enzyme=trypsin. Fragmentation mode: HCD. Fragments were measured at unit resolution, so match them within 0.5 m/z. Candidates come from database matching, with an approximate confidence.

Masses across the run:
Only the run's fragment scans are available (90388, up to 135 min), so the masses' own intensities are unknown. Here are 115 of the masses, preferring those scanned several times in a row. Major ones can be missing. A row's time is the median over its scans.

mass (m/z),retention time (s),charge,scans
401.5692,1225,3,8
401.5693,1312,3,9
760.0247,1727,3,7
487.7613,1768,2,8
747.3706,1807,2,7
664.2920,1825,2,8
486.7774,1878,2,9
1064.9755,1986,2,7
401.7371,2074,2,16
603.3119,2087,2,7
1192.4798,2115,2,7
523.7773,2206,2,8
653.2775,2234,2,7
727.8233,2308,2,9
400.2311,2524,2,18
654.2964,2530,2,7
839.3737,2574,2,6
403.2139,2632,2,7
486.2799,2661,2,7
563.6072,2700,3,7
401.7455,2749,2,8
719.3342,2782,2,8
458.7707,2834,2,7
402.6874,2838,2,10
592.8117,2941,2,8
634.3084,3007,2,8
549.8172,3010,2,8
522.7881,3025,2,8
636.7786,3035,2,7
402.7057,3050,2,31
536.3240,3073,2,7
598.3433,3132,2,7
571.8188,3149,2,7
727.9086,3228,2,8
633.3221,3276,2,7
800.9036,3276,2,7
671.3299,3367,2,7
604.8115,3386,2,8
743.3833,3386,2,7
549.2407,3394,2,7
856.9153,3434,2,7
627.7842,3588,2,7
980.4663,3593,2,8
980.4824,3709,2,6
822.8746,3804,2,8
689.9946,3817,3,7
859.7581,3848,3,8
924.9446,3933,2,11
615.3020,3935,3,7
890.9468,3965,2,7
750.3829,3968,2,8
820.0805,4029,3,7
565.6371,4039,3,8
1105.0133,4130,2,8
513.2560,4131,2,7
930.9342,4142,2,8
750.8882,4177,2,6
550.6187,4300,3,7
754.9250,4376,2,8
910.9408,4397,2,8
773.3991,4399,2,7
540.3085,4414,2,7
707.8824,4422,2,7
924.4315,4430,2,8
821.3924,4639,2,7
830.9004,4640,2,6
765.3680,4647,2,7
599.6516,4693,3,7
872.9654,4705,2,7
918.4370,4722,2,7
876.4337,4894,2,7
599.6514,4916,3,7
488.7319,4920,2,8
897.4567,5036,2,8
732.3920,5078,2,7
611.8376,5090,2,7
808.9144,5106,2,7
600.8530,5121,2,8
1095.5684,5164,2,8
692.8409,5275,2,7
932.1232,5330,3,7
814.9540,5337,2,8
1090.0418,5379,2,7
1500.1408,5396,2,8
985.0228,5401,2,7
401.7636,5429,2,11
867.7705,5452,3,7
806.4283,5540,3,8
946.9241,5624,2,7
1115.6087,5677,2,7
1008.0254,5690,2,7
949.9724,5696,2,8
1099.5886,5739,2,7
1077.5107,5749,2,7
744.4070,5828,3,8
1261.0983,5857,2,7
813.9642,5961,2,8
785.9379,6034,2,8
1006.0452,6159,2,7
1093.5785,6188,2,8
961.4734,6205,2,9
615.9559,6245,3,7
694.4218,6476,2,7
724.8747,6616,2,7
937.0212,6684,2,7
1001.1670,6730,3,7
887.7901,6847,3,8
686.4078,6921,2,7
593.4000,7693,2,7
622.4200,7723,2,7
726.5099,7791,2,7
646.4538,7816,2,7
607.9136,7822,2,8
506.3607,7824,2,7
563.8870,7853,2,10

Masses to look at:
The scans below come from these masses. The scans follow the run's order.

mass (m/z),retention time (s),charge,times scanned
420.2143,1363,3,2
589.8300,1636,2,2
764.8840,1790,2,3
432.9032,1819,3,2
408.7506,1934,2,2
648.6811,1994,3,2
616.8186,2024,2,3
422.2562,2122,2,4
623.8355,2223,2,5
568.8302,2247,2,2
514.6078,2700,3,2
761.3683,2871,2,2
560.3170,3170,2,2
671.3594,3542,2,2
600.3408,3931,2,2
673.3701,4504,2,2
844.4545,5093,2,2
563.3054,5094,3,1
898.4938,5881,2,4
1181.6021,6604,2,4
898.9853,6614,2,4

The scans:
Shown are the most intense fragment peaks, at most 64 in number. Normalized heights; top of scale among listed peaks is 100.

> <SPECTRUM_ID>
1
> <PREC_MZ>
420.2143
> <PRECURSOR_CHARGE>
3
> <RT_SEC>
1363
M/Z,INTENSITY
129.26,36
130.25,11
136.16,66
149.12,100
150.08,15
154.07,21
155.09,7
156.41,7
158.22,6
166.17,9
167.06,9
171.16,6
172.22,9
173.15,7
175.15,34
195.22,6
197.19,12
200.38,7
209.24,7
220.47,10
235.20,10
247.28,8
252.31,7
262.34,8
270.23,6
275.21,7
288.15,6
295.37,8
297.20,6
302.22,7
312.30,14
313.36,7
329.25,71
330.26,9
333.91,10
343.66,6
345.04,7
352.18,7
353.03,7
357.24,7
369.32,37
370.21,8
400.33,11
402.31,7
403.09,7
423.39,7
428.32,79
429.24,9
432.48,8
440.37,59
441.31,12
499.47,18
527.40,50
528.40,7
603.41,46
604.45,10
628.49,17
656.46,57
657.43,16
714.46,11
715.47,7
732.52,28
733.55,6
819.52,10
Fragment matches: y1 at 175.15; y2 at 312.30; y3 at 369.32; y4 at 440.37; y5 at 603.41; y5^2 at 302.22; y6 at 732.52; b3 at 329.25; b4 at 428.32; b5 at 527.40; b6 at 656.46; b7 at 819.52; y1-NH3 at 158.22; y4-NH3 at 423.39; y6-H2O at 714.46; b2-NH3 at 197.19; a1 at 129.26; a4 at 400.33; imm Y at 136.16; y3 13C at 370.21; b4 13C at 429.24; y4 13C at 441.31; b5 13C at 528.40; y5 13C at 604.45; b6 13C at 657.43; y6-H2O 13C at 715.47; y6 13C at 733.55
Call: RGDVVEYAGHR
How sure: near certain, 99%

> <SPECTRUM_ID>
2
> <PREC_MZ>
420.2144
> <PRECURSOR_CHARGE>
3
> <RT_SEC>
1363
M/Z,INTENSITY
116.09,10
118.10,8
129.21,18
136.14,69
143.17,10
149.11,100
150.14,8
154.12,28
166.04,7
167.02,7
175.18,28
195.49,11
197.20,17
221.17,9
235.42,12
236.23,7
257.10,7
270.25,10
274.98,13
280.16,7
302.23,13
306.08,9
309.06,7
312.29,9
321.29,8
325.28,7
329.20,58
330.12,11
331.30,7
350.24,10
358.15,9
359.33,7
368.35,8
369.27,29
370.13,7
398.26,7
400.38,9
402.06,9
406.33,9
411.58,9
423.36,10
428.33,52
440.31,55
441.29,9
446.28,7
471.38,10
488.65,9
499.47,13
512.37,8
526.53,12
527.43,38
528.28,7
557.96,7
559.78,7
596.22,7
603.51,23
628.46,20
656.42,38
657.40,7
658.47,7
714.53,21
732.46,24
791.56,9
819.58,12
The same precursor as scan 1 and at about the same time. Shared peaks include that scan's b7, y1, y2, y3, y4, y5, y5^2 and y6.
Fragment matches: y1 at 175.18; y2 at 312.29; y3 at 369.27; y4 at 440.31; y5 at 603.51; y5^2 at 302.23; y6 at 732.46; b3 at 329.20; b4 at 428.33; b5 at 527.43; b6 at 656.42; b7 at 819.58; b2-NH3 at 197.20; a1 at 129.21; imm Y at 136.14; y3 13C at 370.13; y4 13C at 441.29; b5 13C at 528.28; b6 13C at 657.40
Call: RGDVVEYAGHR
How sure: near certain, 99%

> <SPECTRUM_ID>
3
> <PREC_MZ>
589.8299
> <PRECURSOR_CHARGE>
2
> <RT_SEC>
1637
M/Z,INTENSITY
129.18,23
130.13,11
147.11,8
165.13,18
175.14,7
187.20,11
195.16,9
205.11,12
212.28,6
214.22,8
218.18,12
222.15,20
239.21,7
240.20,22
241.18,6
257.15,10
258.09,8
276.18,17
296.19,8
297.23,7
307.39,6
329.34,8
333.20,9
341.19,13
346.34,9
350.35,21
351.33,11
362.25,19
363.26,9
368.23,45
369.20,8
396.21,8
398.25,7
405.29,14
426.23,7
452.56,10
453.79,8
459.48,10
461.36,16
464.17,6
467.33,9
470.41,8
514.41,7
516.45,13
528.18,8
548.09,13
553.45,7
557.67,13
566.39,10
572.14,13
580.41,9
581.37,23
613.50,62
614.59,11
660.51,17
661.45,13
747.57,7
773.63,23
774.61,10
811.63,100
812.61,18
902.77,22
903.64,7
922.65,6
Fragment matches: y1 at 147.11; y2 at 218.18; y3 at 346.34; y4 at 459.48; y5 at 516.45; y6 at 613.50; y6^2 at 307.39; y8 at 811.63; y9^2 at 470.41; b2 at 240.20; b3 at 368.23; b5 at 566.39; y1-H2O at 129.18; y3-NH3 at 329.34; y9-NH3 at 922.65; b2-H2O at 222.15; b3-H2O at 350.35; a2 at 212.28; b3 13C at 369.20; y6 13C at 614.59; y8 13C at 812.61
Call: [-17.0265]-QKQPTPGIQAK
How sure: near certain, 99%

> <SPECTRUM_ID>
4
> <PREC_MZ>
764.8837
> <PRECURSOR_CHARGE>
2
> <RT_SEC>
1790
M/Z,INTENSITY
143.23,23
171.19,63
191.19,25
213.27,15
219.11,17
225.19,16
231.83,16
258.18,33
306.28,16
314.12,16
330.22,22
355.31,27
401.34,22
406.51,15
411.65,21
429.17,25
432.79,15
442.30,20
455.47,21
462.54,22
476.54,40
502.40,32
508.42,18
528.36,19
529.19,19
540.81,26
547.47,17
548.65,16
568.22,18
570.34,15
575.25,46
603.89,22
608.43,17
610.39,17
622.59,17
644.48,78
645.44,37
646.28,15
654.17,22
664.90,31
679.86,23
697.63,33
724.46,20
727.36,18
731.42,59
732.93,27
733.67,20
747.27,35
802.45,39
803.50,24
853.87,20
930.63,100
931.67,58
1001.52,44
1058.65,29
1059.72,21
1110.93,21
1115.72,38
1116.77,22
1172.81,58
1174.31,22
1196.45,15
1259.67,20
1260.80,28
Fragment matches: y4 at 476.54; y5 at 547.47; y6 at 644.48; y7 at 731.42; y8 at 802.45; y10 at 930.63; y11 at 1001.52; y12 at 1058.65; y13 at 1115.72; y14 at 1172.81; y15 at 1259.67; b2 at 171.19; b7 at 528.36; b10 at 727.36; a2 at 143.23; y6 13C at 645.44; y8 13C at 803.50; y10 13C at 931.67; y12 13C at 1059.72; y13 13C at 1116.77
Call: VAVSGGGAGAASPAAEEK
How sure: near certain, 99%

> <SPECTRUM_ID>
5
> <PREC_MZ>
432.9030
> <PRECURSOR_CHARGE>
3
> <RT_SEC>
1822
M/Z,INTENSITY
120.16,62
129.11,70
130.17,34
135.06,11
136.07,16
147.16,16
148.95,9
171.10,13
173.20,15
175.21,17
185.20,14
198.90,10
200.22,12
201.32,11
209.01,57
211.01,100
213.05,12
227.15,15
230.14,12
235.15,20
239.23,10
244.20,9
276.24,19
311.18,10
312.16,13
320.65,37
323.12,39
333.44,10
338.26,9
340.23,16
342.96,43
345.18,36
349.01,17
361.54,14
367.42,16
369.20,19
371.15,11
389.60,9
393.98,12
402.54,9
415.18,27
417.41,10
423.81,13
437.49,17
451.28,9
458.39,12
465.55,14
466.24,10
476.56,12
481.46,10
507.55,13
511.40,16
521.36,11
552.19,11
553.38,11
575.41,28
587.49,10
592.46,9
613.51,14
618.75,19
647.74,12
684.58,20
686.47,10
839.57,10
Fragment matches: y1 at 147.16; y3 at 345.18; y4 at 458.39; y5 at 587.49; y6 at 684.58; y6^2 at 342.96; y9^2 at 511.40; y10^2 at 575.41; b2 at 276.24; b7 at 839.57; y1-H2O at 129.11; imm F at 120.16
Call: FKEAHPEIPTK
How sure: near certain, 99%

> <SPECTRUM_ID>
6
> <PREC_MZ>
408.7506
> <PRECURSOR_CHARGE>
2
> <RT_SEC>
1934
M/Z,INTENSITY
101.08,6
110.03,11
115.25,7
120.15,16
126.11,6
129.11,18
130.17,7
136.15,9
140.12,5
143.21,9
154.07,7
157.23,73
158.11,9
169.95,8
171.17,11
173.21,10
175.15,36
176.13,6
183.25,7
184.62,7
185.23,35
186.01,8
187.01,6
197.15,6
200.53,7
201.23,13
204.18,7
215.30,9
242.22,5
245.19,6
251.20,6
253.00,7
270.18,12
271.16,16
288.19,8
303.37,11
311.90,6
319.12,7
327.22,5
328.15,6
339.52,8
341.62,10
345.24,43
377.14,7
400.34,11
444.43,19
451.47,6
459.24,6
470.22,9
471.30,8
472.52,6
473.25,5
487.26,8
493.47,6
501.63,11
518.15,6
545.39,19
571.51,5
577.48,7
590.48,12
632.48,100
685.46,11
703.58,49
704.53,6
Fragment matches: y1 at 175.15; y2 at 288.19; y3 at 345.24; y4 at 444.43; y5 at 545.39; y6 at 632.48; y7 at 703.58; b2 at 185.23; y7-H2O at 685.46; a2 at 157.23; y7 13C at 704.53
Call: LASTVGIR
How sure: near certain, 99%

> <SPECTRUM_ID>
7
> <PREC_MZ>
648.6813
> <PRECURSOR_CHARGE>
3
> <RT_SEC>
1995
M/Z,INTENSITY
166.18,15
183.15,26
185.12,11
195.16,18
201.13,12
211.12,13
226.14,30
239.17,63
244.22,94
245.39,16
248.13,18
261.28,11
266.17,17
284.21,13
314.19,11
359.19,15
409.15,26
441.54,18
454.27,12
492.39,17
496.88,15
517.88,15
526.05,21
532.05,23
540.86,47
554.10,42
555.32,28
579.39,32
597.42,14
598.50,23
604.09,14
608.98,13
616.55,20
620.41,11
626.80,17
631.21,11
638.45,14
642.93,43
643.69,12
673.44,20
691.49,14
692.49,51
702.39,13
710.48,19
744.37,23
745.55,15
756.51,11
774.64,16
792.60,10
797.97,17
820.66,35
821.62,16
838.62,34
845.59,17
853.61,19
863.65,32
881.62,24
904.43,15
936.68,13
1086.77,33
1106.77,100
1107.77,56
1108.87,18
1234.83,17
Fragment matches: y2 at 244.22; y6 at 616.55; y7 at 744.37; y8 at 881.62; y8^2 at 441.54; y11 at 1106.77; y11^2 at 554.10; y12 at 1234.83; y17^2 at 853.61; y18^2 at 904.43; b2 at 239.17; b4 at 409.15; b6 at 597.42; b7 at 710.48; b8 at 838.62; y2-H2O at 226.14; y6-H2O at 598.50; b5-H2O at 492.39; b6-H2O at 579.39; b7-H2O at 692.49; a2 at 211.12; prec-H2O^3 at 642.93; y11 13C at 1107.77
Call: HTAVTSIQPGAHQTVTAPK
How sure: near certain, 99%

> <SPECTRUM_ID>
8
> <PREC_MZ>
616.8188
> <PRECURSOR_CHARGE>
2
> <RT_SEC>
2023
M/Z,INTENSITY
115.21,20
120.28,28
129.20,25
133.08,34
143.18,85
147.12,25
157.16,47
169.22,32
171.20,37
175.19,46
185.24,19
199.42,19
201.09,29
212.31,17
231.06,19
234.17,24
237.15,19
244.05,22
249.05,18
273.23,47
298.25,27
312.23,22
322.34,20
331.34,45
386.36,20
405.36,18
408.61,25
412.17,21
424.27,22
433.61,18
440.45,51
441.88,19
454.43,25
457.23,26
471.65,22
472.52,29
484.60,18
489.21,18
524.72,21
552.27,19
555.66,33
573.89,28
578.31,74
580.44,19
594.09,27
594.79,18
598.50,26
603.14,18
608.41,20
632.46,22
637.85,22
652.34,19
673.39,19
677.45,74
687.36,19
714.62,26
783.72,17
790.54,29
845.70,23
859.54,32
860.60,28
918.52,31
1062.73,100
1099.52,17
Fragment matches: y1 at 147.12; y2 at 234.17; y3 at 331.34; y5 at 578.31; y6 at 677.45; y7 at 790.54; y8 at 918.52; y10 at 1062.73; b2 at 171.20; y1-H2O at 129.20; a2 at 143.18
Call: AVSGQLVSC[+57.0215]PSK
How sure: near certain, 99%

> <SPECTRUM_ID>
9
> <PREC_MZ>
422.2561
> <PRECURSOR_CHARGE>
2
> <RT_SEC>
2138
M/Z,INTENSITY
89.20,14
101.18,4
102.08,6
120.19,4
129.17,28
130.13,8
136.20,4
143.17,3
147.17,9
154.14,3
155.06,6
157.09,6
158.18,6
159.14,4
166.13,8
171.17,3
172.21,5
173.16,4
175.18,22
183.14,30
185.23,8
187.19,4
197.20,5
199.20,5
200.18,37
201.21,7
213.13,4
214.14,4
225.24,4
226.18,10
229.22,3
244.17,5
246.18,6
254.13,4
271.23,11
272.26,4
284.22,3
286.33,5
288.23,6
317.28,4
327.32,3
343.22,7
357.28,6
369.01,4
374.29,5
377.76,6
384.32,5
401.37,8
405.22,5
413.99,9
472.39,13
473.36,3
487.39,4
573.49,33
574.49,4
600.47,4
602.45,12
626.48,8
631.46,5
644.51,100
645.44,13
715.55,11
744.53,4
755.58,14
Fragment matches: y1 at 175.18; y2 at 288.23; y3 at 401.37; y4 at 472.39; y5 at 573.49; y6 at 644.51; b2 at 200.18; b3 at 271.23; y3-NH3 at 384.32; y6-H2O at 626.48; y7-NH3 at 755.58; b2-NH3 at 183.14; b3-NH3 at 254.13; a2 at 172.21; y4 13C at 473.36; y5 13C at 574.49; y6 13C at 645.44
Call: AQATALLR
How sure: near certain, 99%

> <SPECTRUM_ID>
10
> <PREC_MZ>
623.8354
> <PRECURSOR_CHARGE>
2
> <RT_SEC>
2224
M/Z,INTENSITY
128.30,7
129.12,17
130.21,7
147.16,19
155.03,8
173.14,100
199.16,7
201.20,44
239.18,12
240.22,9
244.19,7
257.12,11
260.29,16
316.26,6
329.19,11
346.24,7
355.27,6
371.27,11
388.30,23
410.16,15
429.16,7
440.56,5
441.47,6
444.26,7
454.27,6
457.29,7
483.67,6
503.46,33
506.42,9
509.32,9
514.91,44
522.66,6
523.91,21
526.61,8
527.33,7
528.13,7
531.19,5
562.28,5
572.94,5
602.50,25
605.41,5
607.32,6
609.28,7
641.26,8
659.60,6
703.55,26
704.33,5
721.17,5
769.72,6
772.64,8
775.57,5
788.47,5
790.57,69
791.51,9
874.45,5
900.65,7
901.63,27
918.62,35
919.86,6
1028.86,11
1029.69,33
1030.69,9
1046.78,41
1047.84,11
Fragment matches: y1 at 147.16; y2 at 260.29; y3 at 388.30; y4 at 503.46; y5 at 602.50; y6 at 703.55; y7 at 790.57; y8 at 918.62; y9 at 1046.78; y9^2 at 523.91; b2 at 201.20; b3 at 329.19; b4 at 457.29; y3-NH3 at 371.27; y7-H2O at 772.64; y8-H2O at 900.65; y8-NH3 at 901.63; y9-NH3 at 1029.69; y9-H2O^2 at 514.91; b5-NH3 at 527.33; a2 at 173.14; y7 13C at 791.51; y9-NH3 13C at 1030.69; y9 13C at 1047.84
Call: TVQQSTVDQLK
How sure: near certain, 99%

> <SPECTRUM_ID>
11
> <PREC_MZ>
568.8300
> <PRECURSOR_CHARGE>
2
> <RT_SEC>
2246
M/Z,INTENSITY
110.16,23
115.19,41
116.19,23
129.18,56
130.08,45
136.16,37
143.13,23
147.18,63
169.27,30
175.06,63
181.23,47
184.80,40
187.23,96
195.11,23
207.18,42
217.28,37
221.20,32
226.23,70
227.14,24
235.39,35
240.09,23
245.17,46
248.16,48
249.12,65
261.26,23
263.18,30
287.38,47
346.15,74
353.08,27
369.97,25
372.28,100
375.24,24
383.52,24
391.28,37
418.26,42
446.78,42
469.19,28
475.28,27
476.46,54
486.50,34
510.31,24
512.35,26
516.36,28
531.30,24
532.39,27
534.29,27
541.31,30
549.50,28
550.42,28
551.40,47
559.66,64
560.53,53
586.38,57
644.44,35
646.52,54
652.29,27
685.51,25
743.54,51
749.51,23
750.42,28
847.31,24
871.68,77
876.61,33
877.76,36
Fragment matches: y1 at 175.06; y4 at 418.26; y5 at 531.30; y6 at 644.44; y7 at 743.54; y7^2 at 372.28; y9 at 871.68; b2-H2O at 248.16; b2-NH3 at 249.12; b5-H2O at 475.28; prec-H2O^2 at 559.66; imm H at 110.16
Call: QHGAVILGVSR
How sure: near certain, 99%

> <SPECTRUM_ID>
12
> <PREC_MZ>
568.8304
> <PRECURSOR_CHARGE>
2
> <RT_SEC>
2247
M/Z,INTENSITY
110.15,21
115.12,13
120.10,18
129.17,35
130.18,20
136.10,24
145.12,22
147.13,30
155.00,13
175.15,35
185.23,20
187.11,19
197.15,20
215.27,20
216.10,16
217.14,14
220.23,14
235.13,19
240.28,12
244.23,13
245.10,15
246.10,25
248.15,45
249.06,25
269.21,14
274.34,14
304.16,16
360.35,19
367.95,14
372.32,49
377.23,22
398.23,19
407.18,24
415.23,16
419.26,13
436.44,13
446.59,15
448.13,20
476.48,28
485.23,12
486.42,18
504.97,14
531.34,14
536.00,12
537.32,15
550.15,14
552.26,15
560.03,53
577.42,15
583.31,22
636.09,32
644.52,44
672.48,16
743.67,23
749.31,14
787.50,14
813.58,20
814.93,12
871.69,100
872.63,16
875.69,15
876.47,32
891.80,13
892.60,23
Same precursor as scan 11 and at about the same time. The peaks in common include that scan's y1, y5, y6, y7, y7^2 and y9.
Fragment matches: y1 at 175.15; y5 at 531.34; y6 at 644.52; y7 at 743.67; y7^2 at 372.32; y9 at 871.69; y9^2 at 436.44; y10^2 at 504.97; b9 at 875.69; y2-H2O at 244.23; b2-H2O at 248.15; b4-NH3 at 377.23; prec-H2O^2 at 560.03; imm H at 110.15; y9 13C at 872.63
Call: QHGAVILGVSR
How sure: near certain, 99%

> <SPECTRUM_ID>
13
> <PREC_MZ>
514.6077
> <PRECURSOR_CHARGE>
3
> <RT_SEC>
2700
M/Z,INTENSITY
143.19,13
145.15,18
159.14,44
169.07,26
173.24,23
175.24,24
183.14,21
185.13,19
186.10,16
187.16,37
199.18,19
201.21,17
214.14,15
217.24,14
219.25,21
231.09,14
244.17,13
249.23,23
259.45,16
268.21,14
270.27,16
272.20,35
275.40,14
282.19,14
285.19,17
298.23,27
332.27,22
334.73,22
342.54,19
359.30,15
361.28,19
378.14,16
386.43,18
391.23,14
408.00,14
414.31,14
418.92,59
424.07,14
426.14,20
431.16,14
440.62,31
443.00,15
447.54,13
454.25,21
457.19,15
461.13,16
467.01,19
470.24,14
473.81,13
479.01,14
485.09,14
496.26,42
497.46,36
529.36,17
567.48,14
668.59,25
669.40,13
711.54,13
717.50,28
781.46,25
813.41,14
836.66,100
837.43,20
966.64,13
Fragment matches: y1 at 175.24; y3 at 359.30; y4 at 496.26; y5 at 567.48; y6 at 668.59; y8 at 836.66; y8^2 at 418.92; b2 at 187.16; y2-H2O at 270.27; b3-H2O at 298.23; a2 at 159.14; y6 13C at 669.40
Call: VSEFTAAPATAHAIR
How sure: near certain, 99%

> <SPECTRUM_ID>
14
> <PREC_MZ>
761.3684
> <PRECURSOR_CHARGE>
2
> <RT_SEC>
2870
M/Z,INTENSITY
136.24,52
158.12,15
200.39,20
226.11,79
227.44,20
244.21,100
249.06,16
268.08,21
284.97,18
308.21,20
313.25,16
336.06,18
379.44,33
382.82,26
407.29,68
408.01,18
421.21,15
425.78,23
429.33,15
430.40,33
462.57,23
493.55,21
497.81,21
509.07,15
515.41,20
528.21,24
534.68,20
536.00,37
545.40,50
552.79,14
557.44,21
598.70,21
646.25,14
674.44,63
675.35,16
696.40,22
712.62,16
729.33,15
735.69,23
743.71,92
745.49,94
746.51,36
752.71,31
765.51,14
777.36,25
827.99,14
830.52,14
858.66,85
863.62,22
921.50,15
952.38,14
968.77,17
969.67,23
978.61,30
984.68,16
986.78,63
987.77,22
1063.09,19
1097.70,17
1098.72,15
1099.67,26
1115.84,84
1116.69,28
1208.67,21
Fragment matches: none
Call: none found

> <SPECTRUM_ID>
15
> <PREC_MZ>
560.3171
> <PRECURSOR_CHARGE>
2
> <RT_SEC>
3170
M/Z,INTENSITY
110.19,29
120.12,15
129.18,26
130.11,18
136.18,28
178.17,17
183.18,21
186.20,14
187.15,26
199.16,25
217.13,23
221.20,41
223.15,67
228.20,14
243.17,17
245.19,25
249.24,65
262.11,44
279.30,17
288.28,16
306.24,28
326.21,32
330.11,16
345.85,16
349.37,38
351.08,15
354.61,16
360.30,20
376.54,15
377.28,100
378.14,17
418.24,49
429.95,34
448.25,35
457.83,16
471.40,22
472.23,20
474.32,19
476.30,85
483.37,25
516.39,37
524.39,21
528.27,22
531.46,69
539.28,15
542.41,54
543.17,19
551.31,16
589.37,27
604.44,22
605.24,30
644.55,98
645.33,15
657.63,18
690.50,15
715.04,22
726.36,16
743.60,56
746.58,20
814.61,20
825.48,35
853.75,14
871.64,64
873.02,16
Against scan 11, the neutral mass is about 17.03 Da lighter. Shared peaks include scan 11's y4, y5, y6, y7 and y9.
Fragment matches: y2 at 262.11; y4 at 418.24; y5 at 531.46; y6 at 644.55; y7 at 743.60; y8 at 814.61; y9 at 871.64; b2 at 249.24; b3 at 306.24; b4 at 377.28; b5 at 476.30; b6 at 589.37; b9^2 at 429.95; y2-NH3 at 245.19; b3-H2O at 288.28; b4-NH3 at 360.30; a2 at 221.20; prec-H2O^2 at 551.31; imm H at 110.19; b4 13C at 378.14
Call: [-17.0265]-QHGAVILGVSR
How sure: near certain, 99%

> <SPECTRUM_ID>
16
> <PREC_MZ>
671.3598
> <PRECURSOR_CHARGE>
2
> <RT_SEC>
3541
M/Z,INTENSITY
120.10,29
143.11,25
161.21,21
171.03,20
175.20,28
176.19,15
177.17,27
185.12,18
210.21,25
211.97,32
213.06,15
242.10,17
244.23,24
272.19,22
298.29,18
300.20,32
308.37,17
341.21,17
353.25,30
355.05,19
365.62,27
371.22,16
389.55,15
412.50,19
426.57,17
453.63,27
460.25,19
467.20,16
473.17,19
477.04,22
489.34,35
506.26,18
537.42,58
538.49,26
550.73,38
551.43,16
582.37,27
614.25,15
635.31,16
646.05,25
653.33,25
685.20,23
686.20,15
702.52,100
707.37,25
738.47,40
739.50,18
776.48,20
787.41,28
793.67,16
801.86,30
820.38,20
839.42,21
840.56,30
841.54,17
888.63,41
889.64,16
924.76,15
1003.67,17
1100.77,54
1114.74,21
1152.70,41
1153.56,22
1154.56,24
Fragment matches: y1 at 175.20; y4 at 489.34; y7 at 702.52; y9 at 888.63; y10 at 1003.67; y11 at 1100.77; y11^2 at 550.73; y9 13C at 889.64
Call: AGLPDSVGGVTVNR
How sure: near certain, 99%

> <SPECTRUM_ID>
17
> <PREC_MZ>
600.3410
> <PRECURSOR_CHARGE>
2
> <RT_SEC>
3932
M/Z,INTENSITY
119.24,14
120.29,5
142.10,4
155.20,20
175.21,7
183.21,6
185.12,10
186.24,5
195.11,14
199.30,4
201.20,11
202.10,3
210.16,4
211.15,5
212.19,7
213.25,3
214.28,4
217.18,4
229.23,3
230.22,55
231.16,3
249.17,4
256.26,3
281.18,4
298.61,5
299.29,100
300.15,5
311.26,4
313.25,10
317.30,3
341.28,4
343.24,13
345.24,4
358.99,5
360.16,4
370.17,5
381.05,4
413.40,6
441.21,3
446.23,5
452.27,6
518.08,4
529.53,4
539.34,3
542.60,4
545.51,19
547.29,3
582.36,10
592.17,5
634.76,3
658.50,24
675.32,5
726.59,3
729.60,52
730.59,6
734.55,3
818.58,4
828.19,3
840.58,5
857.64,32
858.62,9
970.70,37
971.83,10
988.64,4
Fragment matches: y1 at 175.21; y3 at 317.30; y4 at 446.23; y5 at 545.51; y6 at 658.50; y7 at 729.60; y8 at 857.64; y9 at 970.70; b2 at 230.22; b3 at 343.24; y2-NH3 at 229.23; y3-H2O at 299.29; y8-NH3 at 840.58; b2-H2O at 212.19; a7 at 726.59; y7 13C at 730.59; y8 13C at 858.62; y9 13C at 971.83
Call: TQLQAIVEAAR
How sure: near certain, 99%

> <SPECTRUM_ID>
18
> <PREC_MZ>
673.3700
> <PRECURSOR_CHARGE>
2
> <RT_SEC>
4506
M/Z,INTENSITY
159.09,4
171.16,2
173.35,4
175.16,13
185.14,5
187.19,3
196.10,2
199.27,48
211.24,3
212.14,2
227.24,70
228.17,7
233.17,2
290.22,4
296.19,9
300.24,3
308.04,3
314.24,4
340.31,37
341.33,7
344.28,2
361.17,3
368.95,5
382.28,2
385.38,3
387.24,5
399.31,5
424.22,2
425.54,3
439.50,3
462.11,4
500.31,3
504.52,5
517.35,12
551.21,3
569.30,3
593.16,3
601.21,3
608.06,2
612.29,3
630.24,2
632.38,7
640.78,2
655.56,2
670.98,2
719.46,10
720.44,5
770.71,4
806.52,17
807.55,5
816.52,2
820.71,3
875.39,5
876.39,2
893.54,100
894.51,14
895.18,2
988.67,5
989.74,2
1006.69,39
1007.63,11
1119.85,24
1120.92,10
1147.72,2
Fragment matches: y1 at 175.16; y2 at 290.22; y4 at 517.35; y5 at 632.38; y6 at 719.46; y7 at 806.52; y8 at 893.54; y9 at 1006.69; y10 at 1119.85; b2 at 227.24; b3 at 340.31; y3-NH3 at 387.24; y4-NH3 at 500.31; y8-H2O at 875.39; y9-H2O at 988.67; a2 at 199.27; a4 at 425.54; y6 13C at 720.44; y7 13C at 807.55; y8 13C at 894.51; y9-H2O 13C at 989.74; y9 13C at 1007.63; y10 13C at 1120.92
Call: LLLISSSDLNDR
How sure: near certain, 99%

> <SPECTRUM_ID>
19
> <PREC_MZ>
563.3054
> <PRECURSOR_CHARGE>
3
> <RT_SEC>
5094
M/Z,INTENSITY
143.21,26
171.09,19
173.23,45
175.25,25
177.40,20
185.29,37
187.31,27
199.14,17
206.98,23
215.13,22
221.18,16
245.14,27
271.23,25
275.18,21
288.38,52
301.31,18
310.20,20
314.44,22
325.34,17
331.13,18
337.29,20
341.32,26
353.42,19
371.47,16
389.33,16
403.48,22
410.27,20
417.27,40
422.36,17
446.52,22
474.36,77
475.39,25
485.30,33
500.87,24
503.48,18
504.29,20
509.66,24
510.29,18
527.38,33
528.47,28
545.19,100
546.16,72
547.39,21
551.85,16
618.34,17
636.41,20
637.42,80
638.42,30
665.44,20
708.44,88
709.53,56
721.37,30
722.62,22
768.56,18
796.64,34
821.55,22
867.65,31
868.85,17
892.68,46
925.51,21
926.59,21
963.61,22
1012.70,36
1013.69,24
Fragment matches: y1 at 175.25; y3 at 417.27; y4 at 474.36; y5 at 637.42; y6 at 708.44; y7 at 821.55; y8 at 892.68; y9 at 963.61; b8 at 796.64; b9 at 867.65; a2 at 185.29; b13^2 or b6-H2O at 636.41; y4 13C at 475.39; y5 13C at 638.42; b9 13C at 868.85
Call: VINEPTAAALAYGLER
How sure: near certain, 99%

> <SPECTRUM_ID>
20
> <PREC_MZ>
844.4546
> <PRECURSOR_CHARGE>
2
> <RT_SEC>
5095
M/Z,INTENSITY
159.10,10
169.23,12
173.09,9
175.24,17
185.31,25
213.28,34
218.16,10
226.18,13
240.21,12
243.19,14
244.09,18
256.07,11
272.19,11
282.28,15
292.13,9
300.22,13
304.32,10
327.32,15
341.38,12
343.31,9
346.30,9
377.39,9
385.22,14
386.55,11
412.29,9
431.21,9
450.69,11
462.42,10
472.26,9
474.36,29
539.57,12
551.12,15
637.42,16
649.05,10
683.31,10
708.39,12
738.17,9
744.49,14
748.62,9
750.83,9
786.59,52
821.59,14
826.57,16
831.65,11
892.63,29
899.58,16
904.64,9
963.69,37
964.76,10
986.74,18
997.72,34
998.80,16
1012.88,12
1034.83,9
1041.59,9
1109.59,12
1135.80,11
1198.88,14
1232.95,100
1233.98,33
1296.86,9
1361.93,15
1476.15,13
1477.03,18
Same neutral mass as scan 19, in a different charge state and at about the same time. Recurring here: scan 19's y1, y4, y7, y8 and y9.
Fragment matches: y1 at 175.24; y2 at 304.32; y4 at 474.36; y7 at 821.59; y8 at 892.63; y9 at 963.69; y11 at 1135.80; y12 at 1232.95; y13 at 1361.93; b2 at 213.28; b3 at 327.32; a2 at 185.31; y5 or b6-NH3 at 637.42; y6 or b7-NH3 at 708.39; y9 13C at 964.76; y12 13C at 1233.98
Call: VINEPTAAALAYGLER
How sure: near certain, 99%

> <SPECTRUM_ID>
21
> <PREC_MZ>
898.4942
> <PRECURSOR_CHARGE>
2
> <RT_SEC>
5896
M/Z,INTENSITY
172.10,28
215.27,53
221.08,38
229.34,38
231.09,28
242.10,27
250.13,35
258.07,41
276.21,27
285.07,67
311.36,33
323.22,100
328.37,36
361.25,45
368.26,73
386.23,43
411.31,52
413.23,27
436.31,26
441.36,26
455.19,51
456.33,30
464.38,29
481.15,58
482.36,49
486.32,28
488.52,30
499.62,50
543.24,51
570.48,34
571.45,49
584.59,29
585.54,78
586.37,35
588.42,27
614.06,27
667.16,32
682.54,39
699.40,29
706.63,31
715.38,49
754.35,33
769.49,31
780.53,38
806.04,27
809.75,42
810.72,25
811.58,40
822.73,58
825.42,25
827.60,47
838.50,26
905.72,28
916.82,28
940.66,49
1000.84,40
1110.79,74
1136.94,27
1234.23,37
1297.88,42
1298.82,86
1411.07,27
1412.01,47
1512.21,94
Fragment matches: y2 at 276.21; y4 at 488.52; y5 at 585.54; y6 at 699.40; y7 at 827.60; y8 at 940.66; y11 at 1297.88; y12 at 1411.07; y13 at 1512.21; b2 at 172.10; b3 at 285.07; b4 at 386.23; b5 at 499.62; b4-H2O at 368.26; b8-H2O at 838.50; y5 13C at 586.37
Call: NGLTIDEIIQNPVIEK
How sure: near certain, 99%

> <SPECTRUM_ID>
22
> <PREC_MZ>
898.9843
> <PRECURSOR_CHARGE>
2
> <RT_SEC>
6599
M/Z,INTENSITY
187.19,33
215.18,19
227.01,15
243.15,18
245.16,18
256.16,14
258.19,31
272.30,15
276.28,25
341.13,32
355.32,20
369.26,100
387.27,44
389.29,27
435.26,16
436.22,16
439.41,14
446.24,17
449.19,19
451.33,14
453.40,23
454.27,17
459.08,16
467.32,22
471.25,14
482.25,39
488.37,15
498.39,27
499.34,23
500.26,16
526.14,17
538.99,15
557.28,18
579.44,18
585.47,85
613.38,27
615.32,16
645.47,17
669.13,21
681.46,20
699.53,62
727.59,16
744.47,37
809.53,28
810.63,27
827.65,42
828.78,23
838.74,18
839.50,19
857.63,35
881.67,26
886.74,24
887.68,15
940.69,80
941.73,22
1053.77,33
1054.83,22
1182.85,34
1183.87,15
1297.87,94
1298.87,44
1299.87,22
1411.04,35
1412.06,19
Compared with scan 21, this peptide measures about 0.98 Da heavier. Recurring here: scan 21's y2, y4, y5, y6, y7, y8, y11 and y12.
Fragment matches: y2 at 276.28; y3 at 389.29; y4 at 488.37; y5 at 585.47; y6 at 699.53; y7 at 827.65; y8 at 940.69; y9 at 1053.77; y10 at 1182.85; y11 at 1297.87; y12 at 1411.04; b4 at 387.27; b6 at 615.32; b7 at 744.47; b8 at 857.63; y6-H2O at 681.46; y7-H2O at 809.53; b4-H2O at 369.26; b7-NH3 at 727.59; b8-H2O at 839.50; a3 at 258.19; y7 13C at 828.78; y8 13C at 941.73; y9 13C at 1054.83; y10 13C at 1183.87; y11 13C at 1298.87; y12 13C at 1412.06
Call: N[+0.9840]GLTIDEIIQNPVIEK
How sure: near certain, 98%

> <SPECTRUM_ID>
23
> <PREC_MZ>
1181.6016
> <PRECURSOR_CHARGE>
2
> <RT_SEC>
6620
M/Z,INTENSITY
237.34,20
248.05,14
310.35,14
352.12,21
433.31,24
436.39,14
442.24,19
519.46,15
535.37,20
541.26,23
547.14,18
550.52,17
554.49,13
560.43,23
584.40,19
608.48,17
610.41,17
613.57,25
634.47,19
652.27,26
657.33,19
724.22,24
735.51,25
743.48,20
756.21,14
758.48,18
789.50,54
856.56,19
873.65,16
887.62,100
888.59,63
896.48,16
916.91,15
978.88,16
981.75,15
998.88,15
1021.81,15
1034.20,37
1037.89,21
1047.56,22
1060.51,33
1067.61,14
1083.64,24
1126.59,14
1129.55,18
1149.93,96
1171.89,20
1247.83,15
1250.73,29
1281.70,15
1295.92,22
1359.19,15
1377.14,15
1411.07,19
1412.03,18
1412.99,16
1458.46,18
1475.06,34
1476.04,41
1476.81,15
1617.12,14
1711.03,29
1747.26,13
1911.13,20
Fragment matches: y7 at 887.62; y12 at 1475.06; y14 at 1711.03; y16 at 1911.13; b7 at 789.50; b13 at 1476.04; b5-H2O at 535.37; b6-H2O at 634.47; a3 at 310.35
Call: [-17.0265]-QLINTVHVDM[+15.9949]LIVPLRDEEE
How sure: very likely, 90%

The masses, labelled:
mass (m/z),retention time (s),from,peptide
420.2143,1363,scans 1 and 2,RGDVVEYAGHR
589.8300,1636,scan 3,[-17.0265]-QKQPTPGIQAK
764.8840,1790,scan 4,VAVSGGGAGAASPAAEEK
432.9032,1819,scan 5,FKEAHPEIPTK
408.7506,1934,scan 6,LASTVGIR
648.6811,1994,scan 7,HTAVTSIQPGAHQTVTAPK
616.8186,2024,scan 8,AVSGQLVSC[+57.0215]PSK
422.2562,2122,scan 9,AQATALLR
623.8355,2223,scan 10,TVQQSTVDQLK
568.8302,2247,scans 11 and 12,QHGAVILGVSR
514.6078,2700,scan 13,VSEFTAAPATAHAIR
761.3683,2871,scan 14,unknown
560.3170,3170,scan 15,[-17.0265]-QHGAVILGVSR
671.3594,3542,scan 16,AGLPDSVGGVTVNR
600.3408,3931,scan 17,TQLQAIVEAAR
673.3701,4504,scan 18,LLLISSSDLNDR
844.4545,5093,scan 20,VINEPTAAALAYGLER
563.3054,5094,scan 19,VINEPTAAALAYGLER
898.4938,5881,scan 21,NGLTIDEIIQNPVIEK
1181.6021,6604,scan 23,[-17.0265]-QLINTVHVDM[+15.9949]LIVPLRDEEE
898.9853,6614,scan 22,N[+0.9840]GLTIDEIIQNPVIEK